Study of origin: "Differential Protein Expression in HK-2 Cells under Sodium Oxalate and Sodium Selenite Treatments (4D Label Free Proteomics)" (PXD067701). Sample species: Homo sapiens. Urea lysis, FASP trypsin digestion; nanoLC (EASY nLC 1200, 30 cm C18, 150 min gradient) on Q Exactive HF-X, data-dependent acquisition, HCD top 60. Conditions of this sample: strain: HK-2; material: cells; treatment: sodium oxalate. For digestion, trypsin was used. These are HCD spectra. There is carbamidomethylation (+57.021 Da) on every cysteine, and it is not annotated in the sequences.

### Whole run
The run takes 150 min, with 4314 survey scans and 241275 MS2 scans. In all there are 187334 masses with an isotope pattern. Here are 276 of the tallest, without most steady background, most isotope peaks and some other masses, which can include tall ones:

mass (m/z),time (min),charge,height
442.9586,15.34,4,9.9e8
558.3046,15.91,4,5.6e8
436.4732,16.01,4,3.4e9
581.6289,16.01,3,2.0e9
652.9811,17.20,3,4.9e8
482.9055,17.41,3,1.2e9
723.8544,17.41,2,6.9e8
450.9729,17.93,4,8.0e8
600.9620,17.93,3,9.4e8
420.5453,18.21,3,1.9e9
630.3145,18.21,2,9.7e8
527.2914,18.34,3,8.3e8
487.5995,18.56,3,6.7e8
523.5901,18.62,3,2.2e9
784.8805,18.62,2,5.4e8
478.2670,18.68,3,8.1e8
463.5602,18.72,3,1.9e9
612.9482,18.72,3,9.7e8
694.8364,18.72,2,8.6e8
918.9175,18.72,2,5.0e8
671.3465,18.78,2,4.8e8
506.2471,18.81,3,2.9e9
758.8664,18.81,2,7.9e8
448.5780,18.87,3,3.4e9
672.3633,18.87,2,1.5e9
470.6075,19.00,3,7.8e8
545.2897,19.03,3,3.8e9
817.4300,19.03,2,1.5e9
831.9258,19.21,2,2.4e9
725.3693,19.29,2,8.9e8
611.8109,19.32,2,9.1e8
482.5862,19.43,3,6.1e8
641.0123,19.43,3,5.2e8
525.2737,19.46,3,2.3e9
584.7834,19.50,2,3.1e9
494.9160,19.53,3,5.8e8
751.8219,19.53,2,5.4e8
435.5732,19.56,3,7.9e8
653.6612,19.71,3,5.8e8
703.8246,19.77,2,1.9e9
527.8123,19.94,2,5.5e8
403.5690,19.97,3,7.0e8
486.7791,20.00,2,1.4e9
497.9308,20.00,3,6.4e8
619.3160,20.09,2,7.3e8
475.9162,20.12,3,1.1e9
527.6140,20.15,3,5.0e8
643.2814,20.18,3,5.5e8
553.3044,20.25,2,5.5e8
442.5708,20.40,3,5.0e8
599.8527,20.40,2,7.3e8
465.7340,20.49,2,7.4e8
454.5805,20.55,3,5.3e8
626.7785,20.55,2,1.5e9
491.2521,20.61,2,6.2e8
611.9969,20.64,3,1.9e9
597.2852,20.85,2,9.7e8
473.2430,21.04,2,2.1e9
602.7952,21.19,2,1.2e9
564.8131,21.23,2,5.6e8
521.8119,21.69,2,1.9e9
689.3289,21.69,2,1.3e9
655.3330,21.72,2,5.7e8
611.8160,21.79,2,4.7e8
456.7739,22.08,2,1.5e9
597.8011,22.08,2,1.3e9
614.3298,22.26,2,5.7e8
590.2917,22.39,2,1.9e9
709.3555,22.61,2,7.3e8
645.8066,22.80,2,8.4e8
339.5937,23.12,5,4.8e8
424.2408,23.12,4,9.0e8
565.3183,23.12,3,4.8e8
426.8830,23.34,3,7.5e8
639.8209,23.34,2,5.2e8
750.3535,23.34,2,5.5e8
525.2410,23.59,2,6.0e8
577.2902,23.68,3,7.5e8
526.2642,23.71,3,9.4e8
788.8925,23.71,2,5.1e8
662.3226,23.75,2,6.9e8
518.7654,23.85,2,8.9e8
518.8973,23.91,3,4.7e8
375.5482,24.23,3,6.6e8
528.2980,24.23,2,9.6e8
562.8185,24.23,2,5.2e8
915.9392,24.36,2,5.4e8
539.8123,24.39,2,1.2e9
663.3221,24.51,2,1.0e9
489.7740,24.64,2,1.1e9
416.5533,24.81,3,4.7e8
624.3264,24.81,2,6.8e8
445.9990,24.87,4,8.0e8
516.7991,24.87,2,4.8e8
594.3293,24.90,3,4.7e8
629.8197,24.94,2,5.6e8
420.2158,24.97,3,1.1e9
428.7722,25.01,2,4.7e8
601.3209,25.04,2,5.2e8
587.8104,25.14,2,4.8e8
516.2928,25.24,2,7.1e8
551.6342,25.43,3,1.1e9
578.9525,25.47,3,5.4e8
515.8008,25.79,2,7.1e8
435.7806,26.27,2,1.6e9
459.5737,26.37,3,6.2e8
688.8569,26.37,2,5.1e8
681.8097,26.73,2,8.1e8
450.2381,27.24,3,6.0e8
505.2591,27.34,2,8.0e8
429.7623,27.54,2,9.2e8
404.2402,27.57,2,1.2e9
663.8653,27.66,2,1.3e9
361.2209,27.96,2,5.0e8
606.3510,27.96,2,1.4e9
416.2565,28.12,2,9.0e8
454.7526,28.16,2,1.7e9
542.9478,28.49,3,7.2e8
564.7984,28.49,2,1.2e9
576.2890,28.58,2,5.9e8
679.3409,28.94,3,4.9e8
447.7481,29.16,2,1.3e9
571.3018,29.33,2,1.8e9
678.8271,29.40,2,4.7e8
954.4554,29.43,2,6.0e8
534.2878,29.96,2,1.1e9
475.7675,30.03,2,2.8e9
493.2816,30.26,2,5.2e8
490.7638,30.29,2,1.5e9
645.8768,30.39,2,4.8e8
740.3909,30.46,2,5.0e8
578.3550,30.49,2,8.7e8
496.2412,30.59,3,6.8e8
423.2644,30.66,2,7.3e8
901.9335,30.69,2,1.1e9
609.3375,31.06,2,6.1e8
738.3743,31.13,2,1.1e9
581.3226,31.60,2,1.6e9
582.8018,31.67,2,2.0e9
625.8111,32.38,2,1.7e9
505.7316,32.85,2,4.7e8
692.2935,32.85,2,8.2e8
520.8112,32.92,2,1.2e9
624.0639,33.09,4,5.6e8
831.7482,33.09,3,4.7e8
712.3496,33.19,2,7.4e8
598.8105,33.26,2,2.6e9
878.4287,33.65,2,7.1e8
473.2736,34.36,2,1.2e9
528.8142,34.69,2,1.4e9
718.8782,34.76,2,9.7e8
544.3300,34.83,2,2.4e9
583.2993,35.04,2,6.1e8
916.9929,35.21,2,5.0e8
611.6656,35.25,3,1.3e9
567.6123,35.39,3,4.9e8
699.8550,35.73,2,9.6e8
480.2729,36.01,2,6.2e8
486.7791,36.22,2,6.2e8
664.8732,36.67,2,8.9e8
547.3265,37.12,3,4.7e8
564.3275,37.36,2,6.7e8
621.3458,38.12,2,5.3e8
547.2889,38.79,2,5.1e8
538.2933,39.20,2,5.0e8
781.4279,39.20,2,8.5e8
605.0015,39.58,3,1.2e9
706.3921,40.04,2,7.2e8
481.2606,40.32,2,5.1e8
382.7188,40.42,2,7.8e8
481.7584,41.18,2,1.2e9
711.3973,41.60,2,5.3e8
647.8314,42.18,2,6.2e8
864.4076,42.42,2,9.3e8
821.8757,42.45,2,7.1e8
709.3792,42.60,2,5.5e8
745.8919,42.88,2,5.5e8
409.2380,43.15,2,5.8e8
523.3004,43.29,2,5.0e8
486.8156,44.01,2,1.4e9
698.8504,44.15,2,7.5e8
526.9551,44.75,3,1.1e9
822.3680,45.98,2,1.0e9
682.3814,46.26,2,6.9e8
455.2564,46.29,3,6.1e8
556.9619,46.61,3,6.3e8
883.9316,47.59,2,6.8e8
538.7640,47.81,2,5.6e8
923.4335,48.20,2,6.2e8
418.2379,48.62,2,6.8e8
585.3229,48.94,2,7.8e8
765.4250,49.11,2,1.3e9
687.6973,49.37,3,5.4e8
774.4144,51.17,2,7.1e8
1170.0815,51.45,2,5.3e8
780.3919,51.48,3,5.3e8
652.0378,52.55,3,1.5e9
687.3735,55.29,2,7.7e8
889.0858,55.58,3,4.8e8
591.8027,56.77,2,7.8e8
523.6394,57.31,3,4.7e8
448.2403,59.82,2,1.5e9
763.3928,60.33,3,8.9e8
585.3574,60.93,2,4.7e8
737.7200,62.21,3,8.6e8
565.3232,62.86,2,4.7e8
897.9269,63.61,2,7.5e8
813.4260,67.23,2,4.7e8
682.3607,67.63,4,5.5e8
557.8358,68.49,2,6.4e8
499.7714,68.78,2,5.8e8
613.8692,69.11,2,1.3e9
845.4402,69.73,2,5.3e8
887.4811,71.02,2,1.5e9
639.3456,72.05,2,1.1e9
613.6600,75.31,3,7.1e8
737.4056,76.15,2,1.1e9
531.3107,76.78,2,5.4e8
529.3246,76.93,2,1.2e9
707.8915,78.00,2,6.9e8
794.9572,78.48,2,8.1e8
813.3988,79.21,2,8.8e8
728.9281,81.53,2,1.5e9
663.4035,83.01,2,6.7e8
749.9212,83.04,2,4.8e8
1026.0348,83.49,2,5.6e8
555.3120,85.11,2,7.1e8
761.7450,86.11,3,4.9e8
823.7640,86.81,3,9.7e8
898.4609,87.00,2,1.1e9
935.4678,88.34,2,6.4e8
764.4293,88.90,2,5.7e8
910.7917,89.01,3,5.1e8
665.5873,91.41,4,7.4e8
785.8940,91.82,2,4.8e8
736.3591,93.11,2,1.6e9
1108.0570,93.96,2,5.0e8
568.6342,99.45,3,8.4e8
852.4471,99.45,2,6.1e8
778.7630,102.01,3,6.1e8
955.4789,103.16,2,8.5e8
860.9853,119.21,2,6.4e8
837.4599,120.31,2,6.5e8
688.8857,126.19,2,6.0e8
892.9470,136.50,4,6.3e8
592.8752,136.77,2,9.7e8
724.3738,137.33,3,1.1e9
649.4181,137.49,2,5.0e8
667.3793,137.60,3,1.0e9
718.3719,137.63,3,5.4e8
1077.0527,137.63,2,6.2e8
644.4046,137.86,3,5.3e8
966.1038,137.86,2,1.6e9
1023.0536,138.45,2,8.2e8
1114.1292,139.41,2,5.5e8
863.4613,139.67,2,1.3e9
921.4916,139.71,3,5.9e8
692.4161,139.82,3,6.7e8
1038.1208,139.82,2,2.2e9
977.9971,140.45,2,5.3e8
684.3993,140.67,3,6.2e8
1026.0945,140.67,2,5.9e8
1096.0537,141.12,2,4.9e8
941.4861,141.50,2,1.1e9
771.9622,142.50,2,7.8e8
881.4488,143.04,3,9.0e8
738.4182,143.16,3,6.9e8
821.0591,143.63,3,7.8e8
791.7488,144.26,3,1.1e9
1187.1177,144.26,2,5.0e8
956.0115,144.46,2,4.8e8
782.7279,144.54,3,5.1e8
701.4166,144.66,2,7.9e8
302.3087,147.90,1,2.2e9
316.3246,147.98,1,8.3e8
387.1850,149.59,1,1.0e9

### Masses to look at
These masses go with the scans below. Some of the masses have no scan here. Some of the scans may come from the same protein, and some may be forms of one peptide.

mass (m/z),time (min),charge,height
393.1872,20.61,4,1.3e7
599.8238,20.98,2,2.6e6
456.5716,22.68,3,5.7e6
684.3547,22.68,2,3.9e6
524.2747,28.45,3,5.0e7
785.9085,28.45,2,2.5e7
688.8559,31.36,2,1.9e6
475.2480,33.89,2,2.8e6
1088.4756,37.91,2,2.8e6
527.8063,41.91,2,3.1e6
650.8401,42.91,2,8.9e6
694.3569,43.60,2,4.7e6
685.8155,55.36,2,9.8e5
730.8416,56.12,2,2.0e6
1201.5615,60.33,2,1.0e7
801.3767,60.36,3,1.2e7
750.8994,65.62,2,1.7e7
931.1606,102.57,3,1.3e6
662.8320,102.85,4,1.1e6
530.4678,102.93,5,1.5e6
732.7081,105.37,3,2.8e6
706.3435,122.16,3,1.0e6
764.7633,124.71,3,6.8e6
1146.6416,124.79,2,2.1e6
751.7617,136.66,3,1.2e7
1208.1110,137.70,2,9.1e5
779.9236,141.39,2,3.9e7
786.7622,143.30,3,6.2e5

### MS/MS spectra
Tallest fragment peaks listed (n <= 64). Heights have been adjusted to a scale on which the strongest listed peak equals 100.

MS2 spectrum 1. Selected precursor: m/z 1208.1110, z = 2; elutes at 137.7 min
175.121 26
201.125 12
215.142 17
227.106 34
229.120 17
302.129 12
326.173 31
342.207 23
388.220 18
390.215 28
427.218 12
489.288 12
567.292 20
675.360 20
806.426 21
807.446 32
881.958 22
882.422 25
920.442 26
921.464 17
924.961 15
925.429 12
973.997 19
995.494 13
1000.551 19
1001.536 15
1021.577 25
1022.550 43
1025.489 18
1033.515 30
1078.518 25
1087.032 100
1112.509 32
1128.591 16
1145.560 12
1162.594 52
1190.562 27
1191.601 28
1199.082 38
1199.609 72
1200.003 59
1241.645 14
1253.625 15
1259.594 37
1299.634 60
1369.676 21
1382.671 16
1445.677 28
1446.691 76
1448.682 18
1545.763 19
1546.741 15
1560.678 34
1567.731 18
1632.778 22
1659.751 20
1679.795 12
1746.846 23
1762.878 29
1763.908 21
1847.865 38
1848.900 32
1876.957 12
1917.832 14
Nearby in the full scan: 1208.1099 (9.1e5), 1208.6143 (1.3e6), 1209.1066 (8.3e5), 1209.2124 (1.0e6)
Candidate peptides:
1) ELPEVTNSVFHEINMWVSQR (confidence 0.99)
Assignments:
- y1, 175.121
- y3, 390.215
- y5, 675.360
- y7, 920.442
- y8, 1033.515
- y10, 1299.634
- y11, 1446.691
- y12, 1545.763
- y13, 1632.778
- y14, 1746.846
- y15, 1847.865
- y16^2, 973.997
- y18^2, 1087.032
- b11, 1253.625
- b12, 1382.671
- y9-17, 1145.560
- y18-17^2, 1078.518
- b19-17^2, 1112.509
- a2, 215.142
- precursor-18^2, 1199.082
- int. PEV, 326.173
- int. PEVT, 427.218

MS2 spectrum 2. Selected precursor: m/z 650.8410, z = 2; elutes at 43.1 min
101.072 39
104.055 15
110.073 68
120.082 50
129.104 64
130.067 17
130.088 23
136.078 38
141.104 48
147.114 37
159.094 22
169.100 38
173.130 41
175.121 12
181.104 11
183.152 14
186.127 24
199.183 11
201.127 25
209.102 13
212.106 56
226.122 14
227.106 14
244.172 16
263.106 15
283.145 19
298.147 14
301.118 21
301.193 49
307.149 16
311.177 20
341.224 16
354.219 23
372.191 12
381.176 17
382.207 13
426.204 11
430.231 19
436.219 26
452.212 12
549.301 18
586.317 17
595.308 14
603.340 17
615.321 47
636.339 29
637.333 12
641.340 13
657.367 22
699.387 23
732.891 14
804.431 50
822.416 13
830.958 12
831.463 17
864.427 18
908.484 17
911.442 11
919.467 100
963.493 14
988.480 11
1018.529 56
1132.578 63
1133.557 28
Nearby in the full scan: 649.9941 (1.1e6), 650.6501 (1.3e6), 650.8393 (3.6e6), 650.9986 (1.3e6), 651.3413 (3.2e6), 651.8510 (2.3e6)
Candidate peptides:
1) APNVDFNLEGPK (confidence 0.99)
Assignments:
- y1, 147.114
- y2, 244.172
- y3, 301.193
- y4, 430.231
- y6, 657.367
- y7, 804.431
- y8, 919.467
- y9, 1018.529
- y10, 1132.578
- y11^2, 615.321
- b2, 169.100
- b3, 283.145
- b4, 382.207
- y1-18, 129.104
- y1-17, 130.088
- a2, 141.104
- a4, 354.219
- int. PNV, 311.177
- int. PNVD, 426.204
- immonium F, 120.082

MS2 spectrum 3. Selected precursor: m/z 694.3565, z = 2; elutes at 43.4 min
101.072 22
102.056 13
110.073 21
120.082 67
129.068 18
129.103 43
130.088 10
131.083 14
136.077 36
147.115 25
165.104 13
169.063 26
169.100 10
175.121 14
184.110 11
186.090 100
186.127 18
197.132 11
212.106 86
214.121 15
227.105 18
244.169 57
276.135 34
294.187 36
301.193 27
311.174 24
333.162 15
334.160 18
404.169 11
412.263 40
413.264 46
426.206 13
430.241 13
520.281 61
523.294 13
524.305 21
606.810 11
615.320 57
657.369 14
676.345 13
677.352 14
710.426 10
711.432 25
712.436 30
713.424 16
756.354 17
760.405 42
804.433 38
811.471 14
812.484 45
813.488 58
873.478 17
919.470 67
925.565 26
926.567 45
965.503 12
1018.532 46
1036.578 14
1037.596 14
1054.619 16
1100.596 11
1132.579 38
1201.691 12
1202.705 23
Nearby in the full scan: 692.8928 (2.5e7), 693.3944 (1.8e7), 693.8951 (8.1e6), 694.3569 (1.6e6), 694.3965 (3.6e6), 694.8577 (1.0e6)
Relative to scan 2, the neutral mass is about 87.03 Da heavier. Recurring here: that scan's y3, y4, y6, y7, y8, y9, y10 and y11^2.
Candidate peptides:
1) SAPNVDFNLEGPK (confidence 0.99)
Assignments:
- y1, 147.115
- y2, 244.169
- y3, 301.193
- y4, 430.241
- y6, 657.369
- y7, 804.433
- y8, 919.470
- y9, 1018.532
- y10, 1132.579
- y11^2, 615.320
- y1-18, 129.103
- y1-17, 130.088
- y11-17^2, 606.810
- a2, 131.083
- int. PNV, 311.174
- int. PNVD, 426.206
- immonium E, 102.056
- immonium F, 120.082

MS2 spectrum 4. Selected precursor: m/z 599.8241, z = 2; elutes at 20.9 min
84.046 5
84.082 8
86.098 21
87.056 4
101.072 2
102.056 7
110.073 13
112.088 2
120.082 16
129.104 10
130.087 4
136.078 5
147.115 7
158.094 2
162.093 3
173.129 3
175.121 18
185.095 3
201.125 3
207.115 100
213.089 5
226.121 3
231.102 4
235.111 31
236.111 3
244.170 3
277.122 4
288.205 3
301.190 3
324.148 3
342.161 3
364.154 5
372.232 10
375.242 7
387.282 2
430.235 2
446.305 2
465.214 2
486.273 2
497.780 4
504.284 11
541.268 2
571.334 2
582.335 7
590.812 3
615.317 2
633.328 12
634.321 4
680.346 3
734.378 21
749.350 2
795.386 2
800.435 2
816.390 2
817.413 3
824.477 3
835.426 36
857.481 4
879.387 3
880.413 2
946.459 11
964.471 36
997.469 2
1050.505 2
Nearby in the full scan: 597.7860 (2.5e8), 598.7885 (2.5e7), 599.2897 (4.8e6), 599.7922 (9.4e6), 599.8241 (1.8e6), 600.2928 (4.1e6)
Candidate peptides: no confident match

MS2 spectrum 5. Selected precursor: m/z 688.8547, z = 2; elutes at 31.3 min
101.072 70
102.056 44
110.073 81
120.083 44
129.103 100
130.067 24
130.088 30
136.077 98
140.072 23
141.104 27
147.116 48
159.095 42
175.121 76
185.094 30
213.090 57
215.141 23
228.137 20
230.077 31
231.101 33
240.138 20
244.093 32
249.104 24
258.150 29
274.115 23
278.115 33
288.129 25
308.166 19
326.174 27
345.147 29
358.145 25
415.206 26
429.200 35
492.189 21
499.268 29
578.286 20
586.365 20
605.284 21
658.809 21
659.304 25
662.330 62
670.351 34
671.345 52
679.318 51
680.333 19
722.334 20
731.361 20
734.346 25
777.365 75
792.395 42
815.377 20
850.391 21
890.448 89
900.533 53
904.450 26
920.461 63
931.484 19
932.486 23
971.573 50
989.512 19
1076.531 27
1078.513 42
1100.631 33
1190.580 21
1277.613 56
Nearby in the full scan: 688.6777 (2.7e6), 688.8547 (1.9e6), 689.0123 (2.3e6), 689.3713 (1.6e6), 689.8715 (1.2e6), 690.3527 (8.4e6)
Candidate peptides:
1) VSSNVIDYGHASK (confidence 0.99)
Assignments:
- y1, 147.116
- y5, 499.268
- y6, 662.330
- y7, 777.365
- y8, 890.448
- y9, 989.512
- y11, 1190.580
- y12, 1277.613
- y1-18, 129.103
- y1-17, 130.088
- precursor-17^2, 680.333
- immonium H, 110.073
- immonium Y, 136.077

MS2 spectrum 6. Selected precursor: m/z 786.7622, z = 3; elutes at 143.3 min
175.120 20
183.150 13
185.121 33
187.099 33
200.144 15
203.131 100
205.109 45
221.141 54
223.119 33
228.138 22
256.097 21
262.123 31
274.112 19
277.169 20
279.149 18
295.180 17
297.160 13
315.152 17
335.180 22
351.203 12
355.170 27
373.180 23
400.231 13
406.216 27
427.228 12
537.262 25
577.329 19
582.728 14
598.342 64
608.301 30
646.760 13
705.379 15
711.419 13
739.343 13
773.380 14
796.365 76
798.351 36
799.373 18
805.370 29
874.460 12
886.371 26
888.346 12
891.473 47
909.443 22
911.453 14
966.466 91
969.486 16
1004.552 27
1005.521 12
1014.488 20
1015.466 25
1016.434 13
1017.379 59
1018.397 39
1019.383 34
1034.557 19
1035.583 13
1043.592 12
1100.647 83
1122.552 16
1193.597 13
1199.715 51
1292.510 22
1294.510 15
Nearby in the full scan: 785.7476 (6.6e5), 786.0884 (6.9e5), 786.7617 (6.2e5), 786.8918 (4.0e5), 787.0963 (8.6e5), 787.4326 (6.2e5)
Candidate peptides:
1) SPEPGFSLAQLNLIWQLTDTK (confidence 0.70)
Assignments:
- y5, 577.329
- y6, 705.379
- y7, 891.473
- y8, 1004.552
- b10, 1014.488

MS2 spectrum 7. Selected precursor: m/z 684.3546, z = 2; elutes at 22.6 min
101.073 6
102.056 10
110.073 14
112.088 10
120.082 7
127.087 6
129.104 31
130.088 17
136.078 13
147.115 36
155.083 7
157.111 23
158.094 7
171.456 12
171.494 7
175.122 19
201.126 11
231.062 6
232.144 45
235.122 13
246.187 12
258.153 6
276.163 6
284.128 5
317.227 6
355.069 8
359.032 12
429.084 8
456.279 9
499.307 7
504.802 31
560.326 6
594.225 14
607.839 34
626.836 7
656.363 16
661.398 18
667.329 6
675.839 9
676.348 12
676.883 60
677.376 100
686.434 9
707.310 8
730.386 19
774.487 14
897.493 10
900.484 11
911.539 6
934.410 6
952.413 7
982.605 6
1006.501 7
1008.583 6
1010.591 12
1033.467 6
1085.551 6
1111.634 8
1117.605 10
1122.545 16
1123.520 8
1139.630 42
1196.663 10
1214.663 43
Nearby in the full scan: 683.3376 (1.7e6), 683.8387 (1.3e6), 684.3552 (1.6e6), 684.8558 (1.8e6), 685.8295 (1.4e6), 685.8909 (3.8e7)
Candidate peptides:
1) DDEPHISASVAVK (confidence 0.99)
Assignments:
- y1, 147.115
- y2, 246.187
- y3, 317.227
- y7, 661.398
- y8, 774.487
- y9, 911.539
- y9^2, 456.279
- y10, 1008.583
- y10^2, 504.802
- y12^2, 626.836
- b2, 231.062
- b5, 594.225
- b6, 707.310
- b9, 952.413
- y1-18, 129.104
- y1-17, 130.088
- y11-18^2, 560.326
- b9-18, 934.410
- b10-18, 1033.467
- precursor-17^2, 675.839
- immonium E, 102.056
- immonium H, 110.073

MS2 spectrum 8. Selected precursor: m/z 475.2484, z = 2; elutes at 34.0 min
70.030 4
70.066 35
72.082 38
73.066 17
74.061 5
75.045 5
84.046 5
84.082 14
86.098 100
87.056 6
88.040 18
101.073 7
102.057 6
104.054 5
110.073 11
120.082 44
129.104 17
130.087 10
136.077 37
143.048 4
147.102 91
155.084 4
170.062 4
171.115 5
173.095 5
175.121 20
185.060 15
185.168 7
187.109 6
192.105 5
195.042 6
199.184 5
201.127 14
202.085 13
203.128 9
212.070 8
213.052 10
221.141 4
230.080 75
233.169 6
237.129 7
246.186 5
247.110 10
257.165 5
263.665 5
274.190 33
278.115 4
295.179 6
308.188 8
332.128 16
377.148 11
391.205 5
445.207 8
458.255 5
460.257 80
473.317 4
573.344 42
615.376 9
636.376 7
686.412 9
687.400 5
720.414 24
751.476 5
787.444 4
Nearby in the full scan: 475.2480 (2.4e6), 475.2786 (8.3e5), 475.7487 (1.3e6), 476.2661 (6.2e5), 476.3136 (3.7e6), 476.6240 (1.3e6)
Candidate peptides:
1) DNFLGEVR (confidence 0.98)
Assignments:
- y1, 175.121
- y2, 274.190
- y4, 460.257
- y5, 573.344
- y6, 720.414
- b2, 230.080
- b3, 377.148
- y2-17, 257.165
- b2-18, 212.070
- b2-17, 213.052
- a1, 88.040
- a2, 202.085
- int. LG, 171.115
- immonium V, 72.082
- immonium E-18, 84.046
- immonium L/I, 86.098
- immonium N, 87.056
- immonium E, 102.057
- immonium F, 120.082

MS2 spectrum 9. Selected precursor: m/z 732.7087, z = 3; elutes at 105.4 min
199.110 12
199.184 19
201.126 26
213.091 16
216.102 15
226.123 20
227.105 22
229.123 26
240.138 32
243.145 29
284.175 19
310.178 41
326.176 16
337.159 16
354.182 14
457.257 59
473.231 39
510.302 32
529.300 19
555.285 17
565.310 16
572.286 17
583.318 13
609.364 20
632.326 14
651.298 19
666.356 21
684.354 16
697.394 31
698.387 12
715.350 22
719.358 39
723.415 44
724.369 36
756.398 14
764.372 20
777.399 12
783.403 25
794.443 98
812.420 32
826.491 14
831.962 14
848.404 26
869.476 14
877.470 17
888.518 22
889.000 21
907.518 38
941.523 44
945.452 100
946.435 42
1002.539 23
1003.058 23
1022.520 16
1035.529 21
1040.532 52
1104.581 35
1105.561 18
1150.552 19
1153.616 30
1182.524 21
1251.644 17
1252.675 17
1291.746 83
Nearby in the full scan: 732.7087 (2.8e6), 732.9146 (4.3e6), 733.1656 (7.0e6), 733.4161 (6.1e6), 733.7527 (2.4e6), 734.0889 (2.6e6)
Candidate peptides:
1) ILYSHLVDYFPEFDGPQR (confidence 0.90)
Assignments:
- y4, 457.257
- y5, 572.286
- y6, 719.358
- y7, 848.404
- y8, 945.452
- y8^2, 473.231
- b7, 826.491
- b8, 941.523
- b9, 1104.581
- b10, 1251.644
- a2, 199.184

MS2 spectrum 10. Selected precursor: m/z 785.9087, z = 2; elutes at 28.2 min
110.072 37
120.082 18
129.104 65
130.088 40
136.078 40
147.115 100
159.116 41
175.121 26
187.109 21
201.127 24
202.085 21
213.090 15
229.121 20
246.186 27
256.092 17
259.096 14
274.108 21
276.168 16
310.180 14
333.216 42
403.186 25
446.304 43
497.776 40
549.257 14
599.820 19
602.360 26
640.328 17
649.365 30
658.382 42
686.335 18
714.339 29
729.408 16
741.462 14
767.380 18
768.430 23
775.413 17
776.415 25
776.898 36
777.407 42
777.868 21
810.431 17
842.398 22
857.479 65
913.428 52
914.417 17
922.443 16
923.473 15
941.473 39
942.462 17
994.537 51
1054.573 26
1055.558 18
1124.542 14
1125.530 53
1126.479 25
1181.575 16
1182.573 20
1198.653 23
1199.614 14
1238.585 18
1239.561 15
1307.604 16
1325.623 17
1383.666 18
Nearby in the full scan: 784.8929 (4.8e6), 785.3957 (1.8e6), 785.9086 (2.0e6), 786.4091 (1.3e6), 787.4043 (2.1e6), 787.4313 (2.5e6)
Candidate peptides:
1) GSEVGFHGAAPDISVK (confidence 0.99)
Assignments:
- y1, 147.115
- y2, 246.186
- y3, 333.216
- y4, 446.304
- y6, 658.382
- y7, 729.408
- y9, 857.479
- y10, 994.537
- y10^2, 497.776
- y12, 1198.653
- y12^2, 599.820
- y13^2, 649.365
- b3, 274.108
- b7, 714.339
- b9, 842.398
- b10, 913.428
- b13, 1238.585
- b14, 1325.623
- y1-18, 129.104
- y1-17, 130.088
- b3-18, 256.092
- b14-18, 1307.604
- a7, 686.335
- precursor-18^2, 776.898
- int. SV-28, 159.116
- int. SV, 187.109
- int. PD, 213.090
- int. EV, 229.121
- immonium H, 110.072
- immonium F, 120.082

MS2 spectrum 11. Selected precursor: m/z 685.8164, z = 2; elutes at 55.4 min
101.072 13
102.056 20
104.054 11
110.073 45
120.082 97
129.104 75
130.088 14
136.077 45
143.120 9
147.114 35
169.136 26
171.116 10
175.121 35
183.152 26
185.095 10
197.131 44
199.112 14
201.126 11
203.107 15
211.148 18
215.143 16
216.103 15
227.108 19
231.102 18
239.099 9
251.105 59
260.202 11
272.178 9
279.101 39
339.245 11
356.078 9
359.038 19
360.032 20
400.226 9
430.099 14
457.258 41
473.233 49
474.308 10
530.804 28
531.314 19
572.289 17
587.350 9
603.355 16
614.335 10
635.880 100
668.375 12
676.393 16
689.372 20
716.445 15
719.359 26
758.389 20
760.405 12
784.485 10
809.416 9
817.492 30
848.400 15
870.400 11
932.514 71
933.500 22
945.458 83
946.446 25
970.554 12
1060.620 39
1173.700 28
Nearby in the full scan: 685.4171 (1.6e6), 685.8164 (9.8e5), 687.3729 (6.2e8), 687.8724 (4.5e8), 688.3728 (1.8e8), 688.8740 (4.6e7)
Compared with scan 9, the neutral mass is about 825.49 Da lighter. Shared peaks include that scan's y4, y5, y6, y7, y8 and y8^2. Shifted by that mass: scan 9's b9 to 279.101 (b2 here).
Candidate peptides:
1) DYFPEFDGPQR (confidence 0.99)
Assignments:
- y1, 175.121
- y4, 457.258
- y5, 572.289
- y6, 719.359
- y7, 848.400
- y8, 945.458
- y8^2, 473.233
- b2, 279.101
- a2, 251.105
- immonium Q, 101.072
- immonium E, 102.056
- immonium F, 120.082
- immonium Y, 136.077

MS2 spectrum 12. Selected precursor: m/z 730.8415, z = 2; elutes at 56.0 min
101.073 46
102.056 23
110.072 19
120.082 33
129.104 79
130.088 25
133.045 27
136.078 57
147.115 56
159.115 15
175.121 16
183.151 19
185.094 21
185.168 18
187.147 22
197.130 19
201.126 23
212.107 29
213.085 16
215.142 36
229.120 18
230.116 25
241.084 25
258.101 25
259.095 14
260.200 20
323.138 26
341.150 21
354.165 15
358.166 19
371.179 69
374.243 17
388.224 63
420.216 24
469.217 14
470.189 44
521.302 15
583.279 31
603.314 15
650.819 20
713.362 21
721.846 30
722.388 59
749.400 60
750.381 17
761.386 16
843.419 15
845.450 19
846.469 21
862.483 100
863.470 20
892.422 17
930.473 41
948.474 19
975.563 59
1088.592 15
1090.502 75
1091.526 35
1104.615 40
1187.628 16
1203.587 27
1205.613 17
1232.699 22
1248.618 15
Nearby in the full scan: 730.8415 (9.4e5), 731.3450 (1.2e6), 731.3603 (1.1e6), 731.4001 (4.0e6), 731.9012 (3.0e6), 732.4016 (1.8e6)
Candidate peptides:
1) CPICSLFYSGEK (confidence 0.99)
Assignments:
- y1, 147.115
- y4, 420.216
- y5, 583.279
- y7, 843.419
- y8, 930.473
- y9, 1090.502
- y10, 1203.587
- y11^2, 650.819
- b3, 371.179
- y1-18, 129.104
- y1-17, 130.088
- a1, 133.045
- precursor-18^2, 721.846
- immonium E, 102.056
- immonium F, 120.082
- immonium Y, 136.078

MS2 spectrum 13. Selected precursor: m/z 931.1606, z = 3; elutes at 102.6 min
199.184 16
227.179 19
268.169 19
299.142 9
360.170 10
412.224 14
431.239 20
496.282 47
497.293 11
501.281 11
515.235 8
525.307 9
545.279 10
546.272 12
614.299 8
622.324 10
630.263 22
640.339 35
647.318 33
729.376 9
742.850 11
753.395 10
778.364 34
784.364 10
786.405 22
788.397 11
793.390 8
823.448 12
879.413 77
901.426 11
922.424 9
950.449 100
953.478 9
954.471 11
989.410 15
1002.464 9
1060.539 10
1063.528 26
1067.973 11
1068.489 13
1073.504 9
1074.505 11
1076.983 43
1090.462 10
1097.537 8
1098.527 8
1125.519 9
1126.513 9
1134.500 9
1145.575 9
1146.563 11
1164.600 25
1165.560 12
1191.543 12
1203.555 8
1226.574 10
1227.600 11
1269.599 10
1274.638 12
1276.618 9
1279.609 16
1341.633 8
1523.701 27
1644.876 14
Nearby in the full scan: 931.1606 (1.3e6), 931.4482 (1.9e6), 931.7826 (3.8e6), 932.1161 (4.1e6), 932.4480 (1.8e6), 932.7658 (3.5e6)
Candidate peptides:
1) ILLDGCTITCPCLEYENRPLLIK (confidence 0.60)
Assignments:
- y13, 1644.876
- y15^2, 953.478
- y17^2, 1060.539
- y20^2, 1226.574
- b2, 227.179
- y21-17^2, 1274.638
- a2, 199.184

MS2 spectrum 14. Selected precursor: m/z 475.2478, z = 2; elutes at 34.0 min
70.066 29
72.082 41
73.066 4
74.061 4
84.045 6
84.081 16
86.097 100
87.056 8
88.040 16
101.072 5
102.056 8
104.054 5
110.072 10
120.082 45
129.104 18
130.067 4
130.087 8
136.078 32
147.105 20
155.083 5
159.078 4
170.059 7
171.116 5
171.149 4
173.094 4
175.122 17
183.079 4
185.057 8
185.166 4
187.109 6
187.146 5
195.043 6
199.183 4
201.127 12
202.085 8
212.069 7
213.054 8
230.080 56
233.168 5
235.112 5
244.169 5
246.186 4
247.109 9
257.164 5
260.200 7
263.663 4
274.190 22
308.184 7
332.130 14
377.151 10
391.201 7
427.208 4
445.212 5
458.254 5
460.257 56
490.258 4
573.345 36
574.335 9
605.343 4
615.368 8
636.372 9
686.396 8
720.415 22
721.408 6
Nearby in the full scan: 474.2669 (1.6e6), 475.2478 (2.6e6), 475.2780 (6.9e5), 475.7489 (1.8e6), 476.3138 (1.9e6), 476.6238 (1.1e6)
The same precursor as scan 8 and at about the same time. Recurring here: that scan's b2, b3, y1, y2, y4, y5 and y6.
Candidate peptides:
1) DNFLGEVR (confidence 0.98)
Assignments:
- y1, 175.122
- y2, 274.190
- y4, 460.257
- y5, 573.345
- y6, 720.415
- b2, 230.080
- b3, 377.151
- y2-17, 257.164
- b2-18, 212.069
- b2-17, 213.054
- a1, 88.040
- a2, 202.085
- int. LG, 171.116
- immonium V, 72.082
- immonium E-18, 84.045
- immonium L/I, 86.097
- immonium N, 87.056
- immonium E, 102.056
- immonium F, 120.082

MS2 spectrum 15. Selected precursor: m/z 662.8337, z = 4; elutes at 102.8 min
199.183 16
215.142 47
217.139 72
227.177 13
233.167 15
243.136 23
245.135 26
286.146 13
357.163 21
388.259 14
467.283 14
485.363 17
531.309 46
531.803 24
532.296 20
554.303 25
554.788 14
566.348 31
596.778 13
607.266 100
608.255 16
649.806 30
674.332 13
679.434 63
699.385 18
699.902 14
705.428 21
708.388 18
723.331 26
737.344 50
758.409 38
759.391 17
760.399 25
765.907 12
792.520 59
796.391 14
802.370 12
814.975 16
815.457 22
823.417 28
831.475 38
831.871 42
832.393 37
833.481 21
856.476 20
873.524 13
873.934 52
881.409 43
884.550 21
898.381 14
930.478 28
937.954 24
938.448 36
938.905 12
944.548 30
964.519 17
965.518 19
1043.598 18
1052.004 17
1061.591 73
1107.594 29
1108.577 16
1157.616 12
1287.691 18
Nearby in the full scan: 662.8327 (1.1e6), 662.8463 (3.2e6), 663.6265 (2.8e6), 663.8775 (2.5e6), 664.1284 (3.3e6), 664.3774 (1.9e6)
Candidate peptides:
1) MLMGLDLLVFAHDHVGHGQSEGER (confidence 0.90)
Assignments:
- y11^2, 596.778
- y15^2, 831.871
- y16^2, 881.409
- y17^2, 937.954
- y19^2, 1052.004
- b2, 245.135
- y2-18, 286.146
- a2, 217.139
Probably mixed in: KVEAAHCAACDLFIPMQFGIIQK (4+, m/z 662.60): y3 388.259, y6 705.428, b9 938.448, y9 1061.591

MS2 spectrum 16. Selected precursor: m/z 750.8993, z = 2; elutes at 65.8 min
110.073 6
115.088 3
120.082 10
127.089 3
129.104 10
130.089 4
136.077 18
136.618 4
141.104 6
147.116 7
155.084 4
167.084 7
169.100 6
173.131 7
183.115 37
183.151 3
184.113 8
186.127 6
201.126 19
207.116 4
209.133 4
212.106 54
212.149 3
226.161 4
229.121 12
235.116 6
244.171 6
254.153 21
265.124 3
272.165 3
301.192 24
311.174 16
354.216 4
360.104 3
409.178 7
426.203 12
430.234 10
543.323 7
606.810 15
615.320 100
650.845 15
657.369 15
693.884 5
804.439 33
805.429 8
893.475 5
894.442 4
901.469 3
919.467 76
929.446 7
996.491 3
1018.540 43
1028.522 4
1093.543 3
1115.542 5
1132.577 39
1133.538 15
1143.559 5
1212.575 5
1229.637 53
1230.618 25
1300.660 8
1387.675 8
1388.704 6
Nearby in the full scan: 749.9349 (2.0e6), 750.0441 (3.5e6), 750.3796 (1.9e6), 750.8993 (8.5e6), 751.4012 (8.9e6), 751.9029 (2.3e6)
Against scan 3, the neutral mass is about 113.09 Da heavier. The peaks in common include scan 3's y3, y4, y6, y7, y8, y9, y10 and y11^2.
Candidate peptides:
1) ISAPNVDFNLEGPK (confidence 0.99)
Assignments:
- y1, 147.116
- y2, 244.171
- y3, 301.192
- y4, 430.234
- y5, 543.323
- y6, 657.369
- y7, 804.439
- y8, 919.467
- y9, 1018.540
- y10, 1132.577
- y11, 1229.637
- y11^2, 615.320
- y12, 1300.660
- y12^2, 650.845
- b2, 201.126
- b3, 272.165
- y1-18, 129.104
- y1-17, 130.089
- y2-18, 226.161
- y8-18, 901.469
- y10-17, 1115.542
- y11-17^2, 606.810
- b2-18, 183.115
- b3-18, 254.153
- a2, 173.131
- int. GP-28, 127.089
- int. AP-28, 141.104
- int. GP, 155.084
- int. AP, 169.100
- int. PN-28, 184.113
- int. PN, 212.106
- int. PNV, 311.174
- int. PNVD, 426.203
- immonium F, 120.082

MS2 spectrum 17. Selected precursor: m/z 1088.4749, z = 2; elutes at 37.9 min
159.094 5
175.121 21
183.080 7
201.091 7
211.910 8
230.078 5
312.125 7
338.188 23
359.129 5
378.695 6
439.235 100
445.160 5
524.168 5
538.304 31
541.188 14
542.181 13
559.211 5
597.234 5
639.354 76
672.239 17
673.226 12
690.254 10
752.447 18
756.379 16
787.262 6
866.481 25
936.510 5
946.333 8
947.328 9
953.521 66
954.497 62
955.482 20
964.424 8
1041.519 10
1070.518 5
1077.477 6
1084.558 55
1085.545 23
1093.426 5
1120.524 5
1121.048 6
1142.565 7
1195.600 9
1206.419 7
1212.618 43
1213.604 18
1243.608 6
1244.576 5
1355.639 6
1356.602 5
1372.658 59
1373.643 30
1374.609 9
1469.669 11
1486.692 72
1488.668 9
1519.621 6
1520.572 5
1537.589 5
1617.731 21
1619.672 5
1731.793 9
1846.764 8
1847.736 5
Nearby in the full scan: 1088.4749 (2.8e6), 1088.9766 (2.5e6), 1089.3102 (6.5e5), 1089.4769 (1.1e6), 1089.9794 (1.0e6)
Candidate peptides:
1) EAEDNMNCQMSNITVTYR (confidence 0.99)
Assignments:
- y1, 175.121
- y2, 338.188
- y3, 439.235
- y4, 538.304
- y5, 639.354
- y6, 752.447
- y7, 866.481
- y8, 953.521
- y9, 1084.558
- y10, 1212.618
- y11, 1372.658
- y12, 1486.692
- y13, 1617.731
- y14, 1731.793
- b2, 201.091
- b4, 445.160
- b5, 559.211
- b6, 690.254
- b13, 1537.589
- y10-17, 1195.600
- y11-17, 1355.639
- y12-17, 1469.669
- b2-18, 183.080
- b3-18, 312.125
- b5-18, 541.188
- b5-17, 542.181
- b6-18, 672.239
- b6-17, 673.226
- b7-17, 787.262
- b13-17, 1520.572
- int. DN, 230.078

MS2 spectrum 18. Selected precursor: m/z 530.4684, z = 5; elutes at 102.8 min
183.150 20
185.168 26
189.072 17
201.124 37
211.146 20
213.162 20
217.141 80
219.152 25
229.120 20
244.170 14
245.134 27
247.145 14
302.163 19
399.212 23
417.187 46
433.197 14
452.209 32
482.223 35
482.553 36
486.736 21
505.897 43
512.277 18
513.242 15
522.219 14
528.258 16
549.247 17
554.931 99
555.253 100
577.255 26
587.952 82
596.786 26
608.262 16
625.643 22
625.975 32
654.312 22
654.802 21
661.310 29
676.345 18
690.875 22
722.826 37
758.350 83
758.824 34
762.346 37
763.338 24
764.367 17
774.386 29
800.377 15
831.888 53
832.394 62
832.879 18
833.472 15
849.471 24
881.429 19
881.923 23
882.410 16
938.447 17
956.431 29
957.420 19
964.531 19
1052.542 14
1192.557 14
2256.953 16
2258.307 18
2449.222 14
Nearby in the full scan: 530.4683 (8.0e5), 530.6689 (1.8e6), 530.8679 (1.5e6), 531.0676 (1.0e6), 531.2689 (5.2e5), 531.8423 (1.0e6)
Same neutral mass as scan 15, in a different charge state and at about the same time. Shared peaks include that scan's b2, y11^2, y15^2 and y16^2.
Candidate peptides:
1) MLMGLDLLVFAHDHVGHGQSEGER (confidence 0.90)
Assignments:
- y5, 577.255
- y7, 762.346
- y9, 956.431
- y11, 1192.557
- y11^2, 596.786
- y13^2, 722.826
- y13^3, 482.223
- y14^2, 758.350
- y14^3, 505.897
- y15^2, 831.888
- y15^3, 554.931
- y16^2, 881.429
- y16^3, 587.952
- y17^3, 625.643
- b2, 245.134
- b4, 433.197
- b6, 661.310
- b7, 774.386
- b5-18, 528.258
- a2, 217.141
- int. MGLD, 417.187
- y13^3 13C, 482.553
- y17^3 13C, 625.975
- y15^2 13C, 832.394
- y16^2 13C, 881.923

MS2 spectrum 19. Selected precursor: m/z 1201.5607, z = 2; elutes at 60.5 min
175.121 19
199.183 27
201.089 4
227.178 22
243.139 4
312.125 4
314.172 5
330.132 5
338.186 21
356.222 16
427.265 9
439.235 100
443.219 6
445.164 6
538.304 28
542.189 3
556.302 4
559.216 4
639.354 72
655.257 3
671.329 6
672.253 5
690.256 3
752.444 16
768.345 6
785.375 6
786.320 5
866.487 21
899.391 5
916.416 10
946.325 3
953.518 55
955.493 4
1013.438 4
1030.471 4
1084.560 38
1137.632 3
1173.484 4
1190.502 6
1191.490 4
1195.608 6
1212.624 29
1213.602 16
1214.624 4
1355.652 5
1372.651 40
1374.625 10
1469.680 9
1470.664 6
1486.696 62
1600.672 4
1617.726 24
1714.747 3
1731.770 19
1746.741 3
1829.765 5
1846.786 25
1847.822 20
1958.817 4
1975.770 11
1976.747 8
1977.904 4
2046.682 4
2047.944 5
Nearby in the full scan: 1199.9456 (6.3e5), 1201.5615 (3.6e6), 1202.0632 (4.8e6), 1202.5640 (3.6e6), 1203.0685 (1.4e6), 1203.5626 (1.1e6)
Compared with scan 17, this peptide measures about 226.17 Da heavier. The peaks in common include scan 17's y7, y8, y9, y10, y11, y12, y13 and y14. Shifted by that mass: scan 17's b2 to 427.265 (b4 here), b4 to 671.329 (b6 here), b5 to 785.375 (b7 here), b6 to 916.416 (b8 here).
Candidate peptides:
1) LIEAEDNMNCQMSNITVTYR (confidence 0.99)
Assignments:
- y1, 175.121
- y2, 338.186
- y3, 439.235
- y4, 538.304
- y5, 639.354
- y6, 752.444
- y7, 866.487
- y8, 953.518
- y9, 1084.560
- y10, 1212.624
- y11, 1372.651
- y12, 1486.696
- y13, 1617.726
- y14, 1731.770
- y15, 1846.786
- b2, 227.178
- b3, 356.222
- b4, 427.265
- b5, 556.302
- b6, 671.329
- b7, 785.375
- b8, 916.416
- b9, 1030.471
- b10, 1190.502
- y10-17, 1195.608
- y12-17, 1469.680
- y14-17, 1714.747
- y15-17, 1829.765
- y16-17, 1958.817
- b7-17, 768.345
- b8-17, 899.391
- b9-17, 1013.438
- b10-17, 1173.484
- b15-17, 1746.741
- a2, 199.183
- int. EA, 201.089
- int. IE, 243.139
- int. EAE-18, 312.125
- int. IEA, 314.172
- int. EAE, 330.132
- int. IEAE, 443.219
- int. EAED, 445.164

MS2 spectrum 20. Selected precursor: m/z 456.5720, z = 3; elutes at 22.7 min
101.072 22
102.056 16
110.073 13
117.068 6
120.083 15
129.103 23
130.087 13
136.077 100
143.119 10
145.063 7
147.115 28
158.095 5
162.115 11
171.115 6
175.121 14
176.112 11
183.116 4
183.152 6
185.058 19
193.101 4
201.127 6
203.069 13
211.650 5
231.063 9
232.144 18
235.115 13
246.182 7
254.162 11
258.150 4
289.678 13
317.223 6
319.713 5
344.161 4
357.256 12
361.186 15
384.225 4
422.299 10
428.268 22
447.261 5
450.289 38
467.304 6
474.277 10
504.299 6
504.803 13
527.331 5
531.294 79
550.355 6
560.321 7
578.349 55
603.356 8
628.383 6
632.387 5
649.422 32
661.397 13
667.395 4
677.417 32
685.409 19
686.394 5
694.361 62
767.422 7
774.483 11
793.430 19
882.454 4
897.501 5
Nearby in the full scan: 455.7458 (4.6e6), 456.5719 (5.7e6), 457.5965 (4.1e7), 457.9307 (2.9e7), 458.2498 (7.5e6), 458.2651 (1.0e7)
The same neutral mass as scan 7, at another charge and at about the same time. Recurring here: scan 7's b2, y1, y2, y3, y7, y8 and y10^2.
Candidate peptides:
1) DDEPHISASVAVK (confidence 0.90)
Assignments:
- y1, 147.115
- y2, 246.182
- y3, 317.223
- y7, 661.397
- y8, 774.483
- y10^2, 504.803
- b2, 231.063
- y1-18, 129.103
- y1-17, 130.087
- y11-18^2, 560.321
- a2, 203.069
- immonium E, 102.056
- immonium H, 110.073

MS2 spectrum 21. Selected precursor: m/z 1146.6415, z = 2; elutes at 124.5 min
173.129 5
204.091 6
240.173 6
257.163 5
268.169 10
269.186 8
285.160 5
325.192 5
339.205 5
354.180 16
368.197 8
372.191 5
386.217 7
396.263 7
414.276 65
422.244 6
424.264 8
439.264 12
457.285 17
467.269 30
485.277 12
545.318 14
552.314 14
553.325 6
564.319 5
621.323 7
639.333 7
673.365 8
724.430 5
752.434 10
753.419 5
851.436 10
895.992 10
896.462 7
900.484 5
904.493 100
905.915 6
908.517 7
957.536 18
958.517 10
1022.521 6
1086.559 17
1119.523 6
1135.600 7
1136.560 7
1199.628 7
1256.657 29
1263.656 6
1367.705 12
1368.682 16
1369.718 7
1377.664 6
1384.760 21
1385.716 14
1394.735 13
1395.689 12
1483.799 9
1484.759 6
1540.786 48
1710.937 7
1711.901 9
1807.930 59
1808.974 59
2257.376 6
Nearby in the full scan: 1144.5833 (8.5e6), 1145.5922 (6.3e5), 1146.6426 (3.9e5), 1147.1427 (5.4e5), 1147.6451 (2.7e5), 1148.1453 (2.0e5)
Candidate peptides:
1) TVGGGLPGIGVQGLEGNLQMPGIK (confidence 0.99)
Assignments:
- y4, 414.276
- y5, 545.318
- y6, 673.365
- y8, 900.484
- y9, 957.536
- y10, 1086.559
- y11, 1199.628
- y12, 1256.657
- y14, 1483.799
- y15, 1540.786
- y17, 1710.937
- y18^2, 904.493
- b5, 372.191
- b6, 485.277
- b8, 639.333
- b9, 752.434
- b11, 908.517
- y4-18, 396.263
- y13-17, 1367.705
- y18-17^2, 895.992
- b5-18, 354.180
- b6-18, 467.269
- b7-18, 564.319
- b8-18, 621.323
- a2, 173.129
- int. GLP, 268.169
- int. PGIGVQ, 552.314

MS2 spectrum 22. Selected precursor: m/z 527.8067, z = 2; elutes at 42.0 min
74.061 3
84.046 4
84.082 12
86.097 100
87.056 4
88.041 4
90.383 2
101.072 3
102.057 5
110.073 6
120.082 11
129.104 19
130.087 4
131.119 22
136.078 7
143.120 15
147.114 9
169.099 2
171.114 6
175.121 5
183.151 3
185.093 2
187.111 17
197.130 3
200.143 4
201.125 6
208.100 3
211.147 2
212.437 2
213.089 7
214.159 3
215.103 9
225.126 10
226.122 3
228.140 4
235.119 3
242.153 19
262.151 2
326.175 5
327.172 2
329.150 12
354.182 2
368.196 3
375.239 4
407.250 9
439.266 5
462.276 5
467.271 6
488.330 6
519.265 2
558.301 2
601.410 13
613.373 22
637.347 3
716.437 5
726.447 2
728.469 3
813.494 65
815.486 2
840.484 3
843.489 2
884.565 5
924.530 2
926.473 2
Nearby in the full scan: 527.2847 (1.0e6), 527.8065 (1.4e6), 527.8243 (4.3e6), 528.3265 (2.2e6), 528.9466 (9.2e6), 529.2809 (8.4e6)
Candidate peptides:
1) DVNLPGVNVK (confidence 0.35)
Assignments:
- y1, 147.114
- y6, 613.373
- y7, 726.447
- y8, 840.484
- b2, 215.103
- b3, 329.150
- y1-18, 129.104
- y1-17, 130.087
- a1, 88.041
- a2, 187.111
- int. PGVN, 368.196
- immonium K-17, 84.082
- immonium L/I, 86.097
- immonium N, 87.056

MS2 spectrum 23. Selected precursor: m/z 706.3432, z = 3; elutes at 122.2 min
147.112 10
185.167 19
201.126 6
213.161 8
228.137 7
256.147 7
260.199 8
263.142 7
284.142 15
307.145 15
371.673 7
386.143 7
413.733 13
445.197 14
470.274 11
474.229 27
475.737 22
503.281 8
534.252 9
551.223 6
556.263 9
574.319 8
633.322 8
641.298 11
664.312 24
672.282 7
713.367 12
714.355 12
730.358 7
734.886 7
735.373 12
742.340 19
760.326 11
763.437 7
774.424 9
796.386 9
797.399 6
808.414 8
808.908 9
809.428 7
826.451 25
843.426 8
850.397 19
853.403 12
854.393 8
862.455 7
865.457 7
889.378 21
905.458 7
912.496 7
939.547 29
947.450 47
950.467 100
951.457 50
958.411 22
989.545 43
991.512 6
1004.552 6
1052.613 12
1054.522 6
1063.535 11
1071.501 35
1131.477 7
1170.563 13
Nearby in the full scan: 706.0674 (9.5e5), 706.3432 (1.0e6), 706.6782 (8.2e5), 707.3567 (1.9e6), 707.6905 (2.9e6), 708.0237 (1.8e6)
Candidate peptides:
1) YQWHVEDLVPWIEDCK (confidence 0.90)
Assignments:
- y1, 147.112
- y2, 307.145
- y4, 551.223
- y5, 664.312
- y6, 850.397
- y7, 947.450
- y7^2, 474.229
- b7, 958.411
- b8, 1071.501
- b9, 1170.563

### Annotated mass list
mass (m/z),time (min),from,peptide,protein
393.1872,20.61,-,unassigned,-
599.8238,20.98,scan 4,unassigned,-
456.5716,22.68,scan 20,DDEPHISASVAVK,ZNF638
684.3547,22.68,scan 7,DDEPHISASVAVK,ZNF638
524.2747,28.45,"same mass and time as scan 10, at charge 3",GSEVGFHGAAPDISVK,AHNAK
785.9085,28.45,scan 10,GSEVGFHGAAPDISVK,AHNAK
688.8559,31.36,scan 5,VSSNVIDYGHASK,ZNF638
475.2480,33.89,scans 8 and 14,DNFLGEVR,MACF1
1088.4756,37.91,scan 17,EAEDNMNCQMSNITVTYR,SNRPD3
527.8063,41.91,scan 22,DVNLPGVNVK (only a guess),"AHNAK, if the peptide is right"
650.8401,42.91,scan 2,APNVDFNLEGPK,AHNAK
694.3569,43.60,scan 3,SAPNVDFNLEGPK,AHNAK
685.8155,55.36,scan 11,DYFPEFDGPQR,GNA11
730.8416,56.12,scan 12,CPICSLFYSGEK,ZNF638
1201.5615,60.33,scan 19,LIEAEDNMNCQMSNITVTYR,SNRPD3
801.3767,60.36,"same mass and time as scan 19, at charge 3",LIEAEDNMNCQMSNITVTYR,SNRPD3
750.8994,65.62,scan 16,ISAPNVDFNLEGPK,AHNAK
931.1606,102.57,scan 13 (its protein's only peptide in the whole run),ILLDGCTITCPCLEYENRPLLIK (uncertain),"PLEK2, if the peptide is right (rests on one peptide)"
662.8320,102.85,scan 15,MLMGLDLLVFAHDHVGHGQSEGER,MGLL
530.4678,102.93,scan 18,MLMGLDLLVFAHDHVGHGQSEGER,MGLL
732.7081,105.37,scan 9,ILYSHLVDYFPEFDGPQR,GNA11
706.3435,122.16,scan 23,YQWHVEDLVPWIEDCK,MACF1
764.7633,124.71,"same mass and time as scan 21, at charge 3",TVGGGLPGIGVQGLEGNLQMPGIK,AHNAK
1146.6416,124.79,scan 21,TVGGGLPGIGVQGLEGNLQMPGIK,AHNAK
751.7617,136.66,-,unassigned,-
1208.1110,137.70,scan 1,ELPEVTNSVFHEINMWVSQR,MGLL
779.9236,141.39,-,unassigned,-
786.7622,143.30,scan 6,SPEPGFSLAQLNLIWQLTDTK (uncertain),"CD276, if the peptide is right"

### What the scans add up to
- Scans 1, 15 and 18: 2 peptides of Monoglyceride lipase (MGLL, Q99685). These scans cover residues 64-87 and 274-293 of its 303 residues.
- Scans 2, 3, 10, 16 and 21: 5 peptides of Neuroblast differentiation-associated protein AHNAK (AHNAK, Q09666). These scans cover residues 5447-5460, 5475-5498 and 5529-5544 of its 5890 residues. Scan 22 may belong here too.
- Scans 5, 7, 12 and 20: 3 peptides of Zinc finger protein 638 (ZNF638, Q14966). These scans cover residues 105-117, 204-216 and 1930-1941 of its 1978 residues.
- Scans 8, 14 and 23: 2 peptides of Microtubule-actin cross-linking factor 1, isoforms 1/2/3/4/5 (MACF1, Q9UPN3). These scans cover residues 4913-4928 and 6632-6639 of its 7388 residues.
- Scans 9 and 11: 2 peptides of Guanine nucleotide-binding protein subunit alpha-11 (GNA11, P29992). These scans cover residues 283-300 of its 359 residues.
- Scans 17 and 19: 2 peptides of Small nuclear ribonucleoprotein Sm D3 (SNRPD3, P62318). These scans cover residues 32-51 of its 126 residues.